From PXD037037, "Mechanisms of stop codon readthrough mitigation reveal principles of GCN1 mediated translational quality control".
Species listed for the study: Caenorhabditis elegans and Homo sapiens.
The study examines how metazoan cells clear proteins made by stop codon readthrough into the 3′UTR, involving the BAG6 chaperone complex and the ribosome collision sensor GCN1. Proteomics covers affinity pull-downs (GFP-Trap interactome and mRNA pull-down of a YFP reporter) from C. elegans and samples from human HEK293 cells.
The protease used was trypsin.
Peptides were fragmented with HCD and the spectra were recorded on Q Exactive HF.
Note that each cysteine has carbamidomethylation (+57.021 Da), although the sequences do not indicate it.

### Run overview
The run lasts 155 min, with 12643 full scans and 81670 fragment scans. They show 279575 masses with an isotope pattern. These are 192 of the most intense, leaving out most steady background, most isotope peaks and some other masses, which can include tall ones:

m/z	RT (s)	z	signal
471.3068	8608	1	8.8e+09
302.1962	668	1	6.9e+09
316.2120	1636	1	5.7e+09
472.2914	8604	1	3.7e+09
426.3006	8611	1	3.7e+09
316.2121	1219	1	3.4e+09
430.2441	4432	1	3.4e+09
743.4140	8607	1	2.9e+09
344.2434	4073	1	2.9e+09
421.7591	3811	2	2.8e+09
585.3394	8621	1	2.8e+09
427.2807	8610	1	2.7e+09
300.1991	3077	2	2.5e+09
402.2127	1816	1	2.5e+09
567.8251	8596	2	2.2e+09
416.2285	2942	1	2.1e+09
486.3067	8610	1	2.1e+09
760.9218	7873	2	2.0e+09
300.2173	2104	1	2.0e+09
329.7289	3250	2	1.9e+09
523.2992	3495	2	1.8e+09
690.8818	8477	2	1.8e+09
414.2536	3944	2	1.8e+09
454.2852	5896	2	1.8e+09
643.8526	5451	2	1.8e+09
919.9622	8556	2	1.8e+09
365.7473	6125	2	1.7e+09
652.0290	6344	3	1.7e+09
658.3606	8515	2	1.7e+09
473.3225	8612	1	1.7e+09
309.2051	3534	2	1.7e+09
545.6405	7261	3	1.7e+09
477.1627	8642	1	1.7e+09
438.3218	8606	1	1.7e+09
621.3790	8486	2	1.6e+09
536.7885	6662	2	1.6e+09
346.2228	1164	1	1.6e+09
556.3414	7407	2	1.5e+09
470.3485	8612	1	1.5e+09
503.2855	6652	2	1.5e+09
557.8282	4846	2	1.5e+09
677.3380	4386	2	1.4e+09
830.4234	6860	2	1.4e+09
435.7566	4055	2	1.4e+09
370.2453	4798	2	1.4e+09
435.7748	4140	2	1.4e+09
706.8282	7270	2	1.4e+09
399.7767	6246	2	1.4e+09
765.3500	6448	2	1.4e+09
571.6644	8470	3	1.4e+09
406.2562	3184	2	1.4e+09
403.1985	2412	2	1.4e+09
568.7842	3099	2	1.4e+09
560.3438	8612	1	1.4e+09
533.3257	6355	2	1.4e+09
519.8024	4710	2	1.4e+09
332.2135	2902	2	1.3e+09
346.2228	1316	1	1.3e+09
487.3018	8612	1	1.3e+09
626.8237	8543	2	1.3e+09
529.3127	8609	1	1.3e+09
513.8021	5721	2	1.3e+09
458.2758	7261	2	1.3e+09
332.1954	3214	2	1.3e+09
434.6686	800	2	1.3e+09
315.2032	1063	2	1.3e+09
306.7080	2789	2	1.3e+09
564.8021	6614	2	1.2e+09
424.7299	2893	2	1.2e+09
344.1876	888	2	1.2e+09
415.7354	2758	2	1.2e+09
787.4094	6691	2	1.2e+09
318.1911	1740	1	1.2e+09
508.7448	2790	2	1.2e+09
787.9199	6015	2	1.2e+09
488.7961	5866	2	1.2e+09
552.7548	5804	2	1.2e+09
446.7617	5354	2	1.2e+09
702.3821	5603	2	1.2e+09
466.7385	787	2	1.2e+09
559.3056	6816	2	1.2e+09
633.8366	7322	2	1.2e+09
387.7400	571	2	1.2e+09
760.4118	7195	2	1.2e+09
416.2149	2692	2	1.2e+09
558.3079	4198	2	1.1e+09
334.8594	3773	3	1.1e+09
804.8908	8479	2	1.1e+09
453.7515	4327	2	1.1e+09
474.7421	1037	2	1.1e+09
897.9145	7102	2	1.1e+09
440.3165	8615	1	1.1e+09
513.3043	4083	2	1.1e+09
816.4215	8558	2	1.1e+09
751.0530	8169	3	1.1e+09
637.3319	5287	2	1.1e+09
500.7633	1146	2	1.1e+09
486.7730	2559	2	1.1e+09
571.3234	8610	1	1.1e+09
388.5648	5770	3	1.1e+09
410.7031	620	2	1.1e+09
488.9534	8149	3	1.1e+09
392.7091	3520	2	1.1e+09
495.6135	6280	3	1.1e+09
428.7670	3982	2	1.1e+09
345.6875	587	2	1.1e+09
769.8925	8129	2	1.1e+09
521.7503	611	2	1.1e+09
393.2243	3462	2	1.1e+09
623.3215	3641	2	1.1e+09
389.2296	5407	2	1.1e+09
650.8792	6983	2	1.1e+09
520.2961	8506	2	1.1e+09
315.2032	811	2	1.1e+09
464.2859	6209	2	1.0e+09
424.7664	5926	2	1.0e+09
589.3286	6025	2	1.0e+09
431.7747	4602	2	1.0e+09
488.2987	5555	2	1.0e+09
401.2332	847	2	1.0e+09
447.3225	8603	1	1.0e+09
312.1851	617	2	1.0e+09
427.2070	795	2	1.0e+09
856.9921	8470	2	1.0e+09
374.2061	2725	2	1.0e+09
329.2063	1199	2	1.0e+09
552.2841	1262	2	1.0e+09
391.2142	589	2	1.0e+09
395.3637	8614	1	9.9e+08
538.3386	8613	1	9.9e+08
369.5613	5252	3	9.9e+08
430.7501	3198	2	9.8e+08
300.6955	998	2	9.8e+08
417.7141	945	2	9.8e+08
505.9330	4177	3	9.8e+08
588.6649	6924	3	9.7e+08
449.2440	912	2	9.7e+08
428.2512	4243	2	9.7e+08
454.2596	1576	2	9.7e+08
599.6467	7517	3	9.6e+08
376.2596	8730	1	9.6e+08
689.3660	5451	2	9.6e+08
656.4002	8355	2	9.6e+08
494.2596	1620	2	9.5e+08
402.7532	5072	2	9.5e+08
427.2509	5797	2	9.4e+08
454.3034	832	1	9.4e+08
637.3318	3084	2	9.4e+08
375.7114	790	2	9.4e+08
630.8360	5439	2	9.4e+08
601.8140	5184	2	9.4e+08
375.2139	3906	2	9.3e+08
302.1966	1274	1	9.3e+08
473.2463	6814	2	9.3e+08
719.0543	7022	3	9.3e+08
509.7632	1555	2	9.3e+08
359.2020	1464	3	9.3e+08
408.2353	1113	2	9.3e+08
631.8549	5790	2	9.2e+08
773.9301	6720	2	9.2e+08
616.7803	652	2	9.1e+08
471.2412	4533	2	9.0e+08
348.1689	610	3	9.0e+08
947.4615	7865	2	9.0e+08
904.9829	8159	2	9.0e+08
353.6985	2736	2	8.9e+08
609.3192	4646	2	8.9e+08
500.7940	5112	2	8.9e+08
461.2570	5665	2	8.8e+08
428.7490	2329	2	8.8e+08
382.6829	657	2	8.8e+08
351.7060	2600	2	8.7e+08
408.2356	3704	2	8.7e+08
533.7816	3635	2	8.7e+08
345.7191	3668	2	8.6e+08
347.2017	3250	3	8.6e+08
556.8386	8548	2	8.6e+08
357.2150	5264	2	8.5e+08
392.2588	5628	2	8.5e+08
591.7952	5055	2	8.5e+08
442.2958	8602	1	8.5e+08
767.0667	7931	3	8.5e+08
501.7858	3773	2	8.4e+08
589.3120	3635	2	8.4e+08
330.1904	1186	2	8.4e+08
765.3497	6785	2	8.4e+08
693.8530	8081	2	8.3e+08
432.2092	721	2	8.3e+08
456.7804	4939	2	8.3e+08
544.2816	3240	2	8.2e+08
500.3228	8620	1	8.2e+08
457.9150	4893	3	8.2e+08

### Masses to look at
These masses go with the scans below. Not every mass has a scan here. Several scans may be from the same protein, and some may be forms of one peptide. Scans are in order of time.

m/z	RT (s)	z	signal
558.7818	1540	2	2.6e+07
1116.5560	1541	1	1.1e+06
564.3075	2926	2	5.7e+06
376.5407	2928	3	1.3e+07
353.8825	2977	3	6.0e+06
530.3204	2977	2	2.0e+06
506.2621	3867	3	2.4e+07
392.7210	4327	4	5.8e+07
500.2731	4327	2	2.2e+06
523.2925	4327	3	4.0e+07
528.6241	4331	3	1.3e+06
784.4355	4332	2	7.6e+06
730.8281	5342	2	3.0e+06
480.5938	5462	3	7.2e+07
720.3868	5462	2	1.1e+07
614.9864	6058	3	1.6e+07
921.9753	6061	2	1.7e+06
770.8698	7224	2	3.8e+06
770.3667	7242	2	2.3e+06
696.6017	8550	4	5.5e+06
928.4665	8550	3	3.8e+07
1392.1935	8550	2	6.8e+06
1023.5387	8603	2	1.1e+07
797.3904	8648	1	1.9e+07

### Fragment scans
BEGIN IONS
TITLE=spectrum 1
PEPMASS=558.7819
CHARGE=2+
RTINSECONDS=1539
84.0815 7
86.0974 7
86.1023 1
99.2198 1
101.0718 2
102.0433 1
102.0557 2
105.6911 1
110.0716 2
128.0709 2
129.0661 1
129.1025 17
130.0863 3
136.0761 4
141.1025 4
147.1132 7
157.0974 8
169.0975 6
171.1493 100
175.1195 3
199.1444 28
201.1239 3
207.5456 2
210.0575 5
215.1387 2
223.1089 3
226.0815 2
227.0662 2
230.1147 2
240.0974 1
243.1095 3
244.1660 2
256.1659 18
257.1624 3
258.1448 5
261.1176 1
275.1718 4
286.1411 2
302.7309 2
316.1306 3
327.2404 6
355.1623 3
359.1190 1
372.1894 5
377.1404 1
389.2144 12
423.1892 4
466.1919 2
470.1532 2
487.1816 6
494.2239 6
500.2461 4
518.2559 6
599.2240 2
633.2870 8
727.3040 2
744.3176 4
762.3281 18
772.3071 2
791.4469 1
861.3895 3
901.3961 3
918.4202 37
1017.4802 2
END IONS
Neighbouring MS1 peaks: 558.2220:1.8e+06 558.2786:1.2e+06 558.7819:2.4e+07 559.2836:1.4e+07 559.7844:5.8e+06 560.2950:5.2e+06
Sequence: VVGVEDENQK
Reliability: secure
From: Rhodanese domain-containing protein (dhs-30, Q65ZI3)
What each peak is: immonium K-NH3 at 84.0815, immonium Q at 101.0718, immonium E at 102.0557, y1-H2O at 129.1025, y1-NH3 at 130.0863, y1 at 147.1132, int VG at 157.0974, a2 at 171.1493, b2 at 199.1444, int NQ at 243.1095, b3 at 256.1659, y2-H2O at 257.1624, y2-NH3 at 258.1448, y2 at 275.1718, int GVE at 286.1411, int DEN at 359.1190, y3-NH3 at 372.1894, y3 at 389.2144, int DENQ at 487.1816, y4-H2O at 500.2461, y4 at 518.2559, y5 at 633.2870, y6-H2O at 744.3176, y6 at 762.3281, y7 at 861.3895, y8-NH3 at 901.3961, y8 at 918.4202, y9 at 1017.4802

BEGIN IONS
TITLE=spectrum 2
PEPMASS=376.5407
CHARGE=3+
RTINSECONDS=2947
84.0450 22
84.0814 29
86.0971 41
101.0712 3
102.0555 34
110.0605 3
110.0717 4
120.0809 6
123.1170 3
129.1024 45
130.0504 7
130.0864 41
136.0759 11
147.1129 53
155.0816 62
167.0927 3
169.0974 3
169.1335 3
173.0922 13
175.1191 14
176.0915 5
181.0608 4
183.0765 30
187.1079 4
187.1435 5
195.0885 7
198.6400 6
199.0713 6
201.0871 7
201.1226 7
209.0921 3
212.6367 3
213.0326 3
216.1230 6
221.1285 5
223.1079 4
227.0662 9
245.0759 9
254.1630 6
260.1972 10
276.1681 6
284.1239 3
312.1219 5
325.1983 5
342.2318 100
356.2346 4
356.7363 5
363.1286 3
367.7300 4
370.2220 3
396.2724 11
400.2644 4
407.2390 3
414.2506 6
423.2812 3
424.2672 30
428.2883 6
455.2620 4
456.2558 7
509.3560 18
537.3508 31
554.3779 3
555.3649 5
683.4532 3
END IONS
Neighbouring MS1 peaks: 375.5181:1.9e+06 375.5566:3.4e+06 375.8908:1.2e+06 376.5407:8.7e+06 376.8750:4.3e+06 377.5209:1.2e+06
Sequence: EAEDPRAVLK
Reliability: probable
From: NADH dehydrogenase [ubiquinone] 1 alpha subcomplex subunit 8 (ndua-8, Q9BL03)
What each peak is: immonium E-H2O at 84.0450, immonium K-NH3 at 84.0814, immonium L/I at 86.0971, a1 at 102.0555, y1-H2O at 129.1024, y1-NH3 at 130.0864, y1 at 147.1129, a2 at 173.0922, b2-H2O at 183.0765, b2 at 201.0871, int ED-H2O at 227.0662, int ED at 245.0759, int PR at 254.1630, y2 at 260.1972, b3-H2O at 312.1219, int PRA at 325.1983, y6 2+ at 342.2318, int PRAV at 424.2672, y8-H2O 2+ at 455.2620, int PRAVL at 537.3508, y6 at 683.4532

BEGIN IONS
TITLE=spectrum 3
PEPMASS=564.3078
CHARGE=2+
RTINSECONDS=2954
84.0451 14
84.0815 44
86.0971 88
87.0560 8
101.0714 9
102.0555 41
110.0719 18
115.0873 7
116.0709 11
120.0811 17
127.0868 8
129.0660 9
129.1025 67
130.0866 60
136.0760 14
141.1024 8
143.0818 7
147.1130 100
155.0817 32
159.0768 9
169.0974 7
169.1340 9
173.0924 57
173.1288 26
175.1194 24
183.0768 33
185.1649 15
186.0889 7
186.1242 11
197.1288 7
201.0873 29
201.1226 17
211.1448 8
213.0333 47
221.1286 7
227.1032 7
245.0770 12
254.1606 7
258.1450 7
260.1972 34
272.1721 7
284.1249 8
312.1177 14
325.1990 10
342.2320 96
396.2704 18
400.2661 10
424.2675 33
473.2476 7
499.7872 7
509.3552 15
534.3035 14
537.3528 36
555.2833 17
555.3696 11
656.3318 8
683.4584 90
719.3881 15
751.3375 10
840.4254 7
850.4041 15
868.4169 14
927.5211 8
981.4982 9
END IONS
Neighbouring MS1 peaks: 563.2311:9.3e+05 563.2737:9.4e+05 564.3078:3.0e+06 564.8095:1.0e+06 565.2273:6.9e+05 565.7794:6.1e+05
The same neutral mass as scan 2, in a different charge state and at about the same time. Shared peaks include that scan's b2, y1, y2, y6 and y6 2+.
Sequence: EAEDPRAVLK
Reliability: secure
From: NADH dehydrogenase [ubiquinone] 1 alpha subcomplex subunit 8 (ndua-8, Q9BL03)
What each peak is: immonium E-H2O at 84.0451, immonium K-NH3 at 84.0815, immonium L/I at 86.0971, a1 at 102.0555, y1-H2O at 129.1025, y1-NH3 at 130.0866, y1 at 147.1130, a2 at 173.0924, b2-H2O at 183.0768, b2 at 201.0873, int ED at 245.0770, int PR at 254.1606, y2 at 260.1972, b3-H2O at 312.1177, int PRA at 325.1990, y6 2+ at 342.2320, int PRAV at 424.2675, y9 2+ at 499.7872, int PRAVL at 537.3528, y6 at 683.4584, b7-H2O at 751.3375, a8 at 840.4254, b8-H2O at 850.4041, b8 at 868.4169, y8 at 927.5211, b9 at 981.4982

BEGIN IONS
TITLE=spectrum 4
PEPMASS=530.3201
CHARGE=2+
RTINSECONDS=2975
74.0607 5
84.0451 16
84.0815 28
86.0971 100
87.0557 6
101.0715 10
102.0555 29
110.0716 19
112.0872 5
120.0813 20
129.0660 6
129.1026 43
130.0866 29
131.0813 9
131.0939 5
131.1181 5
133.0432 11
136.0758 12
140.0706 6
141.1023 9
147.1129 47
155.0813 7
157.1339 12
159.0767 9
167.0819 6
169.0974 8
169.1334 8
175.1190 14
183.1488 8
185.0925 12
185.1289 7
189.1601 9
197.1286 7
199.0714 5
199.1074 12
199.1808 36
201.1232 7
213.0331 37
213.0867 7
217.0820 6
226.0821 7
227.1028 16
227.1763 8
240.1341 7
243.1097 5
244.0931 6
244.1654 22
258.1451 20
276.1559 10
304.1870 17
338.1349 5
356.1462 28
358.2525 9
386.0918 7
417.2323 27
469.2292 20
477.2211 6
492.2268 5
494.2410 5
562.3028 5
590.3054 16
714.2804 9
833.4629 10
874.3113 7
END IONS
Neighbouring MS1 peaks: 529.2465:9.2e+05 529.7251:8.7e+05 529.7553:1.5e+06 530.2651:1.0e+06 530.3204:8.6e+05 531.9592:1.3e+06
Sequence: IIPGAHNLPK
Reliability: probable
From: Rhodanese domain-containing protein (dhs-30, Q65ZI3)
What each peak is: immonium K-NH3 at 84.0815, immonium L/I at 86.0971, immonium N at 87.0557, immonium H at 110.0716, y1-H2O at 129.1026, y1-NH3 at 130.0866, y1 at 147.1129, a2 at 199.1808, b2 at 227.1763, y2 at 244.1654, y8 2+ at 417.2323, int PGAHN at 477.2211, int PGAHNL at 590.3054, y8 at 833.4629

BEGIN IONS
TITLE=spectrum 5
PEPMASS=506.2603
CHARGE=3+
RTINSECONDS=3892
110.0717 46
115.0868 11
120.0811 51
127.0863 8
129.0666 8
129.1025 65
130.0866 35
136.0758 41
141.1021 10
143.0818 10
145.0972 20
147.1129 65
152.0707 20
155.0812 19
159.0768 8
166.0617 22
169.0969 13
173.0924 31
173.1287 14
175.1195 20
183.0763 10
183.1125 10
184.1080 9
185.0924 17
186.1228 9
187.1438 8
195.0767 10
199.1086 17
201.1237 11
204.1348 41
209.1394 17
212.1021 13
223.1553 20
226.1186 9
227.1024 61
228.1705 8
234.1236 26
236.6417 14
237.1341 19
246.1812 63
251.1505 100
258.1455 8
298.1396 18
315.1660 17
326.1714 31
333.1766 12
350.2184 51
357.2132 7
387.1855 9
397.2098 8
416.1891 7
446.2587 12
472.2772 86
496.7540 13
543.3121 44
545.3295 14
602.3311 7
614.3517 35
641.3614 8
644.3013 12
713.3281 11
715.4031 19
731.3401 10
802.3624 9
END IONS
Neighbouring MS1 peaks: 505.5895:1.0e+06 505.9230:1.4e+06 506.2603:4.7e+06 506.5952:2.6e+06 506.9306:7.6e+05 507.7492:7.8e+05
Sequence: no reliable match

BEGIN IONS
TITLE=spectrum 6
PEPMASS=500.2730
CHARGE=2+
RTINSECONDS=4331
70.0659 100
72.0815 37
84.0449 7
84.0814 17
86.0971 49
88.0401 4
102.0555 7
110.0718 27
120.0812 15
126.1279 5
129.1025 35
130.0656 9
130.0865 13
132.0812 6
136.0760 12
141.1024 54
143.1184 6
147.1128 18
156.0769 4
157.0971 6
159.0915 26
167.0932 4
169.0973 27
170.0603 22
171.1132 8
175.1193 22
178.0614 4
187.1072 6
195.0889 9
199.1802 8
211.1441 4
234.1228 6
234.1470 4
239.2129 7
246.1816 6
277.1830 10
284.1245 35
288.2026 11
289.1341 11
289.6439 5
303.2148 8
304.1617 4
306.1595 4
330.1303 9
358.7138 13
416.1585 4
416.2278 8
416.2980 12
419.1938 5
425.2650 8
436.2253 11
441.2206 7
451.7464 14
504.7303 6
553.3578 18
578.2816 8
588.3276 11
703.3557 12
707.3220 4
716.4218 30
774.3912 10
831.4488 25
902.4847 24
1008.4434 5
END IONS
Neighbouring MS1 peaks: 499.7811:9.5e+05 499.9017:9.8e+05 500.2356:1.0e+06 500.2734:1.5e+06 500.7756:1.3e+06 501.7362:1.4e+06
Sequence: PADYHLRK
Reliability: secure
From: NADH dehydrogenase [ubiquinone] 1 alpha subcomplex subunit 8 (ndua-8, Q9BL03)
What each peak is: immonium P at 70.0659, immonium K-NH3 at 84.0814, immonium L/I at 86.0971, immonium D at 88.0401, immonium H at 110.0718, y1-H2O at 129.1025, y1-NH3 at 130.0865, immonium Y at 136.0760, a2 at 141.1024, y1 at 147.1128, b2 at 169.0973, y4 2+ at 277.1830, b3 at 284.1245, y2 at 303.2148, y5 2+ at 358.7138, int DYH at 416.1585, y6 2+ at 416.2278, y3 at 416.2980, y7 2+ at 451.7464, y4 at 553.3578, y5 at 716.4218, y6 at 831.4488, y7 at 902.4847

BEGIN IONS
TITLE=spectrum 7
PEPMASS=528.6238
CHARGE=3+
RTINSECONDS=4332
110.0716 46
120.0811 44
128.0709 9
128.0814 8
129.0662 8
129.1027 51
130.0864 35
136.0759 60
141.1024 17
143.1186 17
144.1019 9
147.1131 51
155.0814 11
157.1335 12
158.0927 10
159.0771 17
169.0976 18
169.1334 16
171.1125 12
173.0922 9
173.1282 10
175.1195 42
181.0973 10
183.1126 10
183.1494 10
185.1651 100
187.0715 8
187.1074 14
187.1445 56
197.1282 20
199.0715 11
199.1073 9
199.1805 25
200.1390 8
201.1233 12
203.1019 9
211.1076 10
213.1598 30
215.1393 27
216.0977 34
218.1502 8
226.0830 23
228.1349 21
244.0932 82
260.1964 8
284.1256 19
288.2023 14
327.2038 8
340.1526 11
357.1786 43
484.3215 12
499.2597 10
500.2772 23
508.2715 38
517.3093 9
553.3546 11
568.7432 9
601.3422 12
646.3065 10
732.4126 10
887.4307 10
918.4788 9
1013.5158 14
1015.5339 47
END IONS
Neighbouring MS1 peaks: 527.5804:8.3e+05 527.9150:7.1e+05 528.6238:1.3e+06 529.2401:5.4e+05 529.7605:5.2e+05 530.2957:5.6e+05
Sequence: VLNELPADYH[+15.9949]LRK
Reliability: uncertain
Next best: VLNELP[+15.9949]ADYHLRK [outside chance]
From: NADH dehydrogenase [ubiquinone] 1 alpha subcomplex subunit 8 (ndua-8, Q9BL03), if the peptide is right
What each peak is, assuming the first: immonium H at 110.0716, y1-H2O at 129.1027, y1-NH3 at 130.0864, immonium Y at 136.0759, y1 at 147.1131, a2 at 185.1651, y3-NH3 2+ at 200.1390, b2 at 213.1598, int PAD at 284.1256, b3 at 327.2038, int LNE at 357.1786, y8-H2O 2+ at 499.2597, y8 2+ at 508.2715, y5 at 732.4126, y7 at 918.4788, y8 at 1015.5339

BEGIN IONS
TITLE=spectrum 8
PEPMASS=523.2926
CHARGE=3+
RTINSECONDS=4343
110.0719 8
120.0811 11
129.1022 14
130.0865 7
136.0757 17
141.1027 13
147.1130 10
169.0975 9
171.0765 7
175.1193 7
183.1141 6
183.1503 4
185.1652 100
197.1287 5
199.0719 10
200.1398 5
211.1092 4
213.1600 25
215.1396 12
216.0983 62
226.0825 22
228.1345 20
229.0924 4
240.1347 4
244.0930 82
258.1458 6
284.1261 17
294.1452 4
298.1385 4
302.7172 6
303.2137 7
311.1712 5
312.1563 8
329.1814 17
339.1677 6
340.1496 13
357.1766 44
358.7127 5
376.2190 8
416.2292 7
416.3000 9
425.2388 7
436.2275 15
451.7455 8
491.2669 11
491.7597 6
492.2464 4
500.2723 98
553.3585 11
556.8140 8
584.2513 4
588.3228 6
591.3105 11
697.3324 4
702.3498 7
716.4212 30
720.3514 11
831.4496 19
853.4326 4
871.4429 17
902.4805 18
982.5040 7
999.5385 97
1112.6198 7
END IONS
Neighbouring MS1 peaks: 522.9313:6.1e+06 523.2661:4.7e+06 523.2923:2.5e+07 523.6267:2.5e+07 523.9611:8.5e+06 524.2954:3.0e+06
Compared with scan 6, this peptide measures about 568.32 Da heavier. The two peak together, so the shorter may have broken off the longer in the ion source. Recurring here: scan 6's y3, y4, y5, y5 2+, y6, y6 2+, y7 and y7 2+.
Sequence: VLNELPADYHLRK
Reliability: secure
From: NADH dehydrogenase [ubiquinone] 1 alpha subcomplex subunit 8 (ndua-8, Q9BL03)
What each peak is: immonium H at 110.0719, y1-H2O at 129.1022, y1-NH3 at 130.0865, immonium Y at 136.0757, int PA-CO at 141.1027, y1 at 147.1130, int PA at 169.0975, a2 at 185.1652, y3-NH3 2+ at 200.1398, b2 at 213.1600, int NE-CO at 216.0983, int NE-H2O at 226.0825, int LN at 228.1345, int NE at 244.0930, int PAD at 284.1261, y2 at 303.2137, int LNE-H2O at 339.1677, int LNE at 357.1766, y5 2+ at 358.7127, y6 2+ at 416.2292, y3 at 416.3000, y7 2+ at 451.7455, y8-H2O 2+ at 491.2669, y8-NH3 2+ at 491.7597, y8 2+ at 500.2723, y4 at 553.3585, y9 2+ at 556.8140, int PADYH at 584.2513, int PADYHL at 697.3324, y5 at 716.4212, y6 at 831.4496, y7 at 902.4805, y8-NH3 at 982.5040, y8 at 999.5385, y9 at 1112.6198

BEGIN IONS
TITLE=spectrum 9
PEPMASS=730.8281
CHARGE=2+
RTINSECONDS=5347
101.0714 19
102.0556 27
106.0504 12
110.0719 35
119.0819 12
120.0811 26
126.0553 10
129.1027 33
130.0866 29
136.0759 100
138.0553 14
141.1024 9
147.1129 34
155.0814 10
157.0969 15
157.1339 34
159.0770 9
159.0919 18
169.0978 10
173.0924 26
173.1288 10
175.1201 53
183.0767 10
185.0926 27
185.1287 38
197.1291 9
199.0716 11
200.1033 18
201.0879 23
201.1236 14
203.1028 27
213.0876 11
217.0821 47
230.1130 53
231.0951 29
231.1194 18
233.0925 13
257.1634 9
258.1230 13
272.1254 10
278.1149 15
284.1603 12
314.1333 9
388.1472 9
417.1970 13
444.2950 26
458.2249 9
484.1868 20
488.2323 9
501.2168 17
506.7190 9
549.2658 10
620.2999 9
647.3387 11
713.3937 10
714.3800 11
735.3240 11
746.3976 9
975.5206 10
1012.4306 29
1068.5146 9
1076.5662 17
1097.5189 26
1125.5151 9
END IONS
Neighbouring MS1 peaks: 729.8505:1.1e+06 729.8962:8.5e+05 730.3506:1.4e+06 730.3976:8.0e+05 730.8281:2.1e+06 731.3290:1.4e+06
Sequence: YNDWRYNITES
Reliability: secure
From: NADH dehydrogenase [ubiquinone] 1 alpha subcomplex subunit 8 (ndua-8, Q9BL03)
What each peak is: immonium E at 102.0556, y1 at 106.0504, immonium Y at 136.0759, immonium W at 159.0919, y2-H2O at 217.0821, b2 at 278.1149, int NITE at 458.2249, b7 2+ at 506.7190, int WRYN at 620.2999, b5 at 735.3240, b7 at 1012.4306, y8 at 1068.5146, a8 at 1097.5189, b8 at 1125.5151

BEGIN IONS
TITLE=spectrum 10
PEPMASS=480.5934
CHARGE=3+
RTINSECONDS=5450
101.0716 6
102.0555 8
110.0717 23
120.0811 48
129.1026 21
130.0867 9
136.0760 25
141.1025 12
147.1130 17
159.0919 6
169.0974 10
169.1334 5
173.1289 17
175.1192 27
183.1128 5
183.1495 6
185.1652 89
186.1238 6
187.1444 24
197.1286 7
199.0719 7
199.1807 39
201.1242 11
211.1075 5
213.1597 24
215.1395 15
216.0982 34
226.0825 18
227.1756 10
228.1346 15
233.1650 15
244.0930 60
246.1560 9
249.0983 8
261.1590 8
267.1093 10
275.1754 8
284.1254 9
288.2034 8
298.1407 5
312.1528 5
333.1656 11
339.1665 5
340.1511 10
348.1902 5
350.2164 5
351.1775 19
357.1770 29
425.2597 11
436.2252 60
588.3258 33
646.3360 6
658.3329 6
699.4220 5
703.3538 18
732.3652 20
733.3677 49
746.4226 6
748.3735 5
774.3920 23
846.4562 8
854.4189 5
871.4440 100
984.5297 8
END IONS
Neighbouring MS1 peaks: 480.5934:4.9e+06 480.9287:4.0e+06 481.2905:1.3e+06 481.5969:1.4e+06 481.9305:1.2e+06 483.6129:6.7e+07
Relative to scan 8, this peptide measures about 128.10 Da lighter. Recurring here: that scan's b2. Shifted by that mass: that scan's y2 to 175.1192 (y1 here), y3 to 288.2034 (y2 here), y4 to 425.2597 (y3 here), y5 to 588.3258 (y4 here), y6 to 703.3538 (y5 here).
Sequence: VLNELPADYHLR
Reliability: secure
From: NADH dehydrogenase [ubiquinone] 1 alpha subcomplex subunit 8 (ndua-8, Q9BL03)
What each peak is: immonium E at 102.0555, immonium H at 110.0717, immonium Y at 136.0760, y1 at 175.1192, a2 at 185.1652, b2 at 213.1597, int PAD at 284.1254, y2 at 288.2034, int LNE-H2O at 339.1665, int LNE at 357.1770, y3 at 425.2597, y7 2+ at 436.2252, y4 at 588.3258, y5 at 703.3538, y6 at 774.3920, y7-NH3 at 854.4189, y7 at 871.4440, y8 at 984.5297

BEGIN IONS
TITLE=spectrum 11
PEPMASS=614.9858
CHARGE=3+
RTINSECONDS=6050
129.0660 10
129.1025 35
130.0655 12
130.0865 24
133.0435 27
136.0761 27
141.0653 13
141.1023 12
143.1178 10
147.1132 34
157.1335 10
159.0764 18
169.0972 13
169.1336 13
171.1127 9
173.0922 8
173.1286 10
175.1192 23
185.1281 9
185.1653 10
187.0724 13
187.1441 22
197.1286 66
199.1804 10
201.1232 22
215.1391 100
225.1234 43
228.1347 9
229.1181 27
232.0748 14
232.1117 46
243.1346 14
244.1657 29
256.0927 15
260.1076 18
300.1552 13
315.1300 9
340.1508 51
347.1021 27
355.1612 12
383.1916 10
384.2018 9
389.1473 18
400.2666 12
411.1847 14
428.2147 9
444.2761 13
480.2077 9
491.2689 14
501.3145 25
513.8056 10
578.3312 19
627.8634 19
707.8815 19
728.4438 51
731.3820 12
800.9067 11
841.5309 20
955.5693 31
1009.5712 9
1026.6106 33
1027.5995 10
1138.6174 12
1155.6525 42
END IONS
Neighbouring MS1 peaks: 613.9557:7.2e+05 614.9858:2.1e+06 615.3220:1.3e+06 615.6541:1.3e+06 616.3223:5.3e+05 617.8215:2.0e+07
Sequence: ELDACVEANLNLTRPK
Reliability: secure
From: NADH dehydrogenase [ubiquinone] 1 alpha subcomplex subunit 8 (ndua-8, Q9BL03)
What each peak is: y1-H2O at 129.1025, y1-NH3 at 130.0865, immonium C(cam) at 133.0435, y1 at 147.1132, int DA-CO at 159.0764, int DA at 187.0724, int LD-CO at 201.1232, a2 at 215.1391, b2-H2O at 225.1234, int NL at 228.1347, int LD at 229.1181, int AC at 232.0748, int CV-CO at 232.1117, b2 at 243.1346, y2 at 244.1657, int CV at 260.1076, int LDA at 300.1552, int EAN at 315.1300, b3-H2O at 340.1508, int DAC at 347.1021, int CVE at 389.1473, y3 at 400.2666, b4-H2O at 411.1847, int EANL at 428.2147, y4 at 501.3145, y9 2+ at 513.8056, y10 2+ at 578.3312, y11 2+ at 627.8634, y12 2+ at 707.8815, y6 at 728.4438, y14 2+ at 800.9067, y7 at 841.5309, y8 at 955.5693, y9-NH3 at 1009.5712, y9 at 1026.6106, y10-NH3 at 1138.6174, y10 at 1155.6525

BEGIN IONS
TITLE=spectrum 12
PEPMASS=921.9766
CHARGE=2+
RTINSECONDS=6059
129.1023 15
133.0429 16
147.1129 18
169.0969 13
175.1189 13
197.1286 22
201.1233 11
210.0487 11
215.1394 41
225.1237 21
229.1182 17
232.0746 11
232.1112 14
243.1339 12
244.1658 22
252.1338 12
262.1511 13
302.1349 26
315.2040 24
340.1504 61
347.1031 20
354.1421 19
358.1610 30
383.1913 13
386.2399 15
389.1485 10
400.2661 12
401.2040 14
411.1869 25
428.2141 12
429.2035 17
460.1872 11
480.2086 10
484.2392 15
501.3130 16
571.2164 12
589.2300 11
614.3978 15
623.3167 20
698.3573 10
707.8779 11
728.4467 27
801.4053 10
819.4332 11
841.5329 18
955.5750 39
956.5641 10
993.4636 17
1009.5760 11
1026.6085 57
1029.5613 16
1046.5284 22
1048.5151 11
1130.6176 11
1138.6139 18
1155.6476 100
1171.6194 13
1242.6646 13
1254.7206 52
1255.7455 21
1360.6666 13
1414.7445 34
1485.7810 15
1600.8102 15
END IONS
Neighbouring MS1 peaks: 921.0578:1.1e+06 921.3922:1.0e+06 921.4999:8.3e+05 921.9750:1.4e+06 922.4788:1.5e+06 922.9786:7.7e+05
Same neutral mass as scan 11, at another charge and at about the same time. The peaks in common include that scan's y3, y4, y6, y7, y8, y9, y10 and y12 2+.
Sequence: ELDACVEANLNLTRPK
Reliability: secure
From: NADH dehydrogenase [ubiquinone] 1 alpha subcomplex subunit 8 (ndua-8, Q9BL03)
What each peak is: y1-H2O at 129.1023, immonium C(cam) at 133.0429, y1 at 147.1129, int LD-CO at 201.1233, a2 at 215.1394, b2-H2O at 225.1237, int LD at 229.1182, int AC at 232.0746, b2 at 243.1339, y2 at 244.1658, b3-H2O at 340.1504, int DAC at 347.1031, b3 at 358.1610, int CVE at 389.1485, y3 at 400.2661, a4 at 401.2040, b4-H2O at 411.1869, int EANL at 428.2141, b4 at 429.2035, int LDAC at 460.1872, y4 at 501.3130, b5-H2O at 571.2164, b5 at 589.2300, y5 at 614.3978, y12 2+ at 707.8779, y6 at 728.4467, y7 at 841.5329, y8 at 955.5750, y9-NH3 at 1009.5760, y9 at 1026.6085, y10-NH3 at 1138.6139, y10 at 1155.6476, y11 at 1254.7206, y12 at 1414.7445, y13 at 1485.7810, y14 at 1600.8102

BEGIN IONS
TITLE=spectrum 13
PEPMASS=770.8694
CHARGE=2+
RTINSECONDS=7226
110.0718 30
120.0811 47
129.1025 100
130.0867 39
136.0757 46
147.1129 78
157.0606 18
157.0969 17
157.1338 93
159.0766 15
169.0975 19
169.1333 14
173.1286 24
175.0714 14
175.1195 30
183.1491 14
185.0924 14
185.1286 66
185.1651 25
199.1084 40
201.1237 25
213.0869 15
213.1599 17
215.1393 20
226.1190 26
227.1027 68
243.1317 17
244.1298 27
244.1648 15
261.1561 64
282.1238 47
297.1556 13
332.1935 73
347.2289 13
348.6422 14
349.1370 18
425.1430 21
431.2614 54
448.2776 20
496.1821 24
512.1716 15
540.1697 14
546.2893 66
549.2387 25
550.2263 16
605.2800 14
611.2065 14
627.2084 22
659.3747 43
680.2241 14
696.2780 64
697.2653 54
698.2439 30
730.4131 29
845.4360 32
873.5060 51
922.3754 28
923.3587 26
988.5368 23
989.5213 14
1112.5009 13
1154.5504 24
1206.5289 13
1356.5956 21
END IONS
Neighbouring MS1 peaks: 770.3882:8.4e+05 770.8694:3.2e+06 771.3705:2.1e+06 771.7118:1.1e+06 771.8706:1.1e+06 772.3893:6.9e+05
Sequence: GVIEM[+15.9949]ELFEDDVK with an M+1 precursor
Reliability: uncertain
From: Protein-tyrosine-phosphatase (CELE_Y113G7C.1, Q9XWA6), if the peptide is right
What each peak is: immonium F at 120.0811, a2 at 129.1025, y1-NH3 at 130.0867, y1 at 147.1129, b2 at 157.0969, y5 at 605.2800

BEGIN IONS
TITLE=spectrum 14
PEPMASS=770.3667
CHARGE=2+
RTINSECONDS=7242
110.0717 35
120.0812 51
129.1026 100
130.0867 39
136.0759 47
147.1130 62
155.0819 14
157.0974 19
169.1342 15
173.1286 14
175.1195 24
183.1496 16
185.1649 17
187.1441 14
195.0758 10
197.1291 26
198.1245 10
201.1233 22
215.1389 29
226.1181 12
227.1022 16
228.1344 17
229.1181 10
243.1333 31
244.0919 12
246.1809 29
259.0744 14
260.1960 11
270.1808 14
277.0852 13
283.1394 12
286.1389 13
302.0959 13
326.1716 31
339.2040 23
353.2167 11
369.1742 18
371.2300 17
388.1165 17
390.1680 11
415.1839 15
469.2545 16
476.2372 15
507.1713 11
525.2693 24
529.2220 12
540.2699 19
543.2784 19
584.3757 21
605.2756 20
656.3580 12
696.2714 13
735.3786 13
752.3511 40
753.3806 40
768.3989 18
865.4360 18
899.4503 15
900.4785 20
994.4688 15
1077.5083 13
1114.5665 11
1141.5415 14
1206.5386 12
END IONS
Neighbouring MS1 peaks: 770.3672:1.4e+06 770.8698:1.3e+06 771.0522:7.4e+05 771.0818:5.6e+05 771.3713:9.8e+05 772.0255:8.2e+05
Sequence: GVIEM[+15.9949]ELFEDDVK
Reliability: secure
From: Protein-tyrosine-phosphatase (CELE_Y113G7C.1, Q9XWA6)
What each peak is: immonium F at 120.0812, a2 at 129.1026, y1-NH3 at 130.0867, y1 at 147.1130, b2 at 157.0974, y2 at 246.1809, b3 at 270.1808, int IEM[+15.9949] at 390.1680, y4 at 476.2372, int FEDD at 507.1713, y5 at 605.2756, y6 at 752.3511, y7 at 865.4360, y8 at 994.4688, y9-CH4SO at 1077.5083

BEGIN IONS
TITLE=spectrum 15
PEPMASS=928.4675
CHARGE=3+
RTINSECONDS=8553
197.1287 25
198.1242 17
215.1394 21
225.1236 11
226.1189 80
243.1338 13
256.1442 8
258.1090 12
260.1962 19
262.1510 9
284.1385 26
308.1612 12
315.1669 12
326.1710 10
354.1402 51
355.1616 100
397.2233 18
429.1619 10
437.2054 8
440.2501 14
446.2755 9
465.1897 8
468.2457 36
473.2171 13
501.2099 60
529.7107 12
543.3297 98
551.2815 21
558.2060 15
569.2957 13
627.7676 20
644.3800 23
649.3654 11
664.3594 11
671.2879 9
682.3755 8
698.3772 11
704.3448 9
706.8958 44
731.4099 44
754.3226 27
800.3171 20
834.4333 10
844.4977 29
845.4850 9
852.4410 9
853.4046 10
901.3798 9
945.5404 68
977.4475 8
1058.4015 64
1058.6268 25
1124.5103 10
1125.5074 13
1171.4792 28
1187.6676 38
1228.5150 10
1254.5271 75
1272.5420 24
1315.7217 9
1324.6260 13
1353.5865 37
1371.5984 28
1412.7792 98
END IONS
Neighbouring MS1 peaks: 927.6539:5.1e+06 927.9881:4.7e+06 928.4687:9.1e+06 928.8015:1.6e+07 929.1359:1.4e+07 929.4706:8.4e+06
Sequence: DTHFPSDEELTVPQEITLSTPWLK
Reliability: secure
From: NADH dehydrogenase [ubiquinone] 1 alpha subcomplex subunit 8 (ndua-8, Q9BL03)
What each peak is: int VP at 197.1287, int PQ-CO at 198.1242, int LT at 215.1394, int EL-H2O at 225.1236, int PQ at 226.1189, int EL at 243.1338, int PW-CO at 256.1442, int QE at 258.1090, y2 at 260.1962, int PW at 284.1385, b3 at 354.1402, int PQE at 355.1616, int PWL at 397.2233, int PSDE at 429.1619, y3 at 446.2755, b8 2+ at 465.1897, int PQEI at 468.2457, a4 at 473.2171, b4 at 501.2099, b9 2+ at 529.7107, y4 at 543.3297, int PSDEE at 558.2060, int PQEIT at 569.2957, b11-H2O 2+ at 627.7676, y5 at 644.3800, y11-H2O 2+ at 649.3654, int PSDEEL at 671.2879, int PQEITL at 682.3755, y12-NH3 2+ at 698.3772, y12 2+ at 706.8958, y6 at 731.4099, b7 at 800.3171, y7 at 844.4977, y8 at 945.5404, b9 at 1058.4015, y9 at 1058.6268, b10 at 1171.4792, y10 at 1187.6676, b11-H2O at 1254.5271, b11 at 1272.5420, y11 at 1315.7217, b12-H2O at 1353.5865, b12 at 1371.5984, y12 at 1412.7792

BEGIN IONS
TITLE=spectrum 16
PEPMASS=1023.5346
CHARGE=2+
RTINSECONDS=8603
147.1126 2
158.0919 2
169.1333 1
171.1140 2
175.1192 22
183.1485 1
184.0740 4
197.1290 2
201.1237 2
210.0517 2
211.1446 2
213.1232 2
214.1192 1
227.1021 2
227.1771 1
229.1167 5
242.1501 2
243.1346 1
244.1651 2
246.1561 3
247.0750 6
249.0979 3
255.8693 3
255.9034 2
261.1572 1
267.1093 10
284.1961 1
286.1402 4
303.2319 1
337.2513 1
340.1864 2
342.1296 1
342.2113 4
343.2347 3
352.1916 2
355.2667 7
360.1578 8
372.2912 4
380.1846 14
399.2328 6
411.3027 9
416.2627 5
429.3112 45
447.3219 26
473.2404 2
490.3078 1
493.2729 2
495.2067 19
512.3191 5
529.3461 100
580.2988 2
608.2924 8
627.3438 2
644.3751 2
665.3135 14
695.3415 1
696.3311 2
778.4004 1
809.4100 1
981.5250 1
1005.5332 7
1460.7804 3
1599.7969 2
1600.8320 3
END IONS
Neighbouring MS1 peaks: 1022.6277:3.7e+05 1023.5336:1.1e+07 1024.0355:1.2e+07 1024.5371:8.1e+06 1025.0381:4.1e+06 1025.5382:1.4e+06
Sequence: [+42.0106]-SHIISDVVNTVSDFFPVK
Reliability: probable
From: Transmembrane protein 256 homolog (CELE_Y106G6H.8, Q9U2Z9)
What each peak is: y1 at 147.1126, b2-H2O at 249.0979, b2 at 267.1093, y3 at 343.2347, a3 at 352.1916, y4 at 490.3078, b4 at 493.2729, b5 at 580.2988, b6 at 695.3415, b13-H2O 2+ at 696.3311

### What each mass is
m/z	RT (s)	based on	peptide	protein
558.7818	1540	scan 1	VVGVEDENQK	dhs-30
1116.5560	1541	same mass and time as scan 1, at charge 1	VVGVEDENQK	dhs-30
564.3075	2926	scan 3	EAEDPRAVLK	ndua-8
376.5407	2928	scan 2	EAEDPRAVLK	ndua-8
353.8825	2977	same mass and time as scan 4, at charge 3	IIPGAHNLPK	dhs-30
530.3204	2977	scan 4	IIPGAHNLPK	dhs-30
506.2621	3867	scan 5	no label	-
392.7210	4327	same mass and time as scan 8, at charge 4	VLNELPADYHLRK	ndua-8
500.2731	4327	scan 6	PADYHLRK	ndua-8
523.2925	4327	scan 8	VLNELPADYHLRK	ndua-8
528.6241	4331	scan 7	VLNELPADYH[+15.9949]LRK (uncertain)	ndua-8, if the peptide is right
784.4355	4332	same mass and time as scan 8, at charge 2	VLNELPADYHLRK	ndua-8
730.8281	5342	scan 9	YNDWRYNITES	ndua-8
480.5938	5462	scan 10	VLNELPADYHLR	ndua-8
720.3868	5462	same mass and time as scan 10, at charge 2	VLNELPADYHLR	ndua-8
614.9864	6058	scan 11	ELDACVEANLNLTRPK	ndua-8
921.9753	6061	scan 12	ELDACVEANLNLTRPK	ndua-8
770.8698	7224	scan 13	GVIEM[+15.9949]ELFEDDVK with an M+1 precursor (only a guess)	Protein-tyrosine-phosphatase (Q9XWA6), if the peptide is right
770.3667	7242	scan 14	GVIEM[+15.9949]ELFEDDVK	Protein-tyrosine-phosphatase (Q9XWA6)
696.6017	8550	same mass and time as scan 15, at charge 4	DTHFPSDEELTVPQEITLSTPWLK	ndua-8
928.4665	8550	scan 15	DTHFPSDEELTVPQEITLSTPWLK	ndua-8
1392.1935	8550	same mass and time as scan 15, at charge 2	DTHFPSDEELTVPQEITLSTPWLK	ndua-8
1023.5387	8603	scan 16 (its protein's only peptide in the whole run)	[+42.0106]-SHIISDVVNTVSDFFPVK	Transmembrane protein 256 homolog (Q9U2Z9) (rests on one peptide)
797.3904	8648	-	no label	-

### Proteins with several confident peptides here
- Scans 1 and 4: 2 peptides of Rhodanese domain-containing protein (dhs-30, Q65ZI3). These scans cover residues 33-42 and 238-247 of its 311 residues.
- Scans 2, 3, 6, 8, 9, 10, 11, 12 and 15: 7 peptides of NADH dehydrogenase [ubiquinone] 1 alpha subcomplex subunit 8 (ndua-8, Q9BL03). These scans cover residues 6-29, 52-61, 110-125, 156-168 and 173-183 of its 183 residues. Scan 7 may belong here too.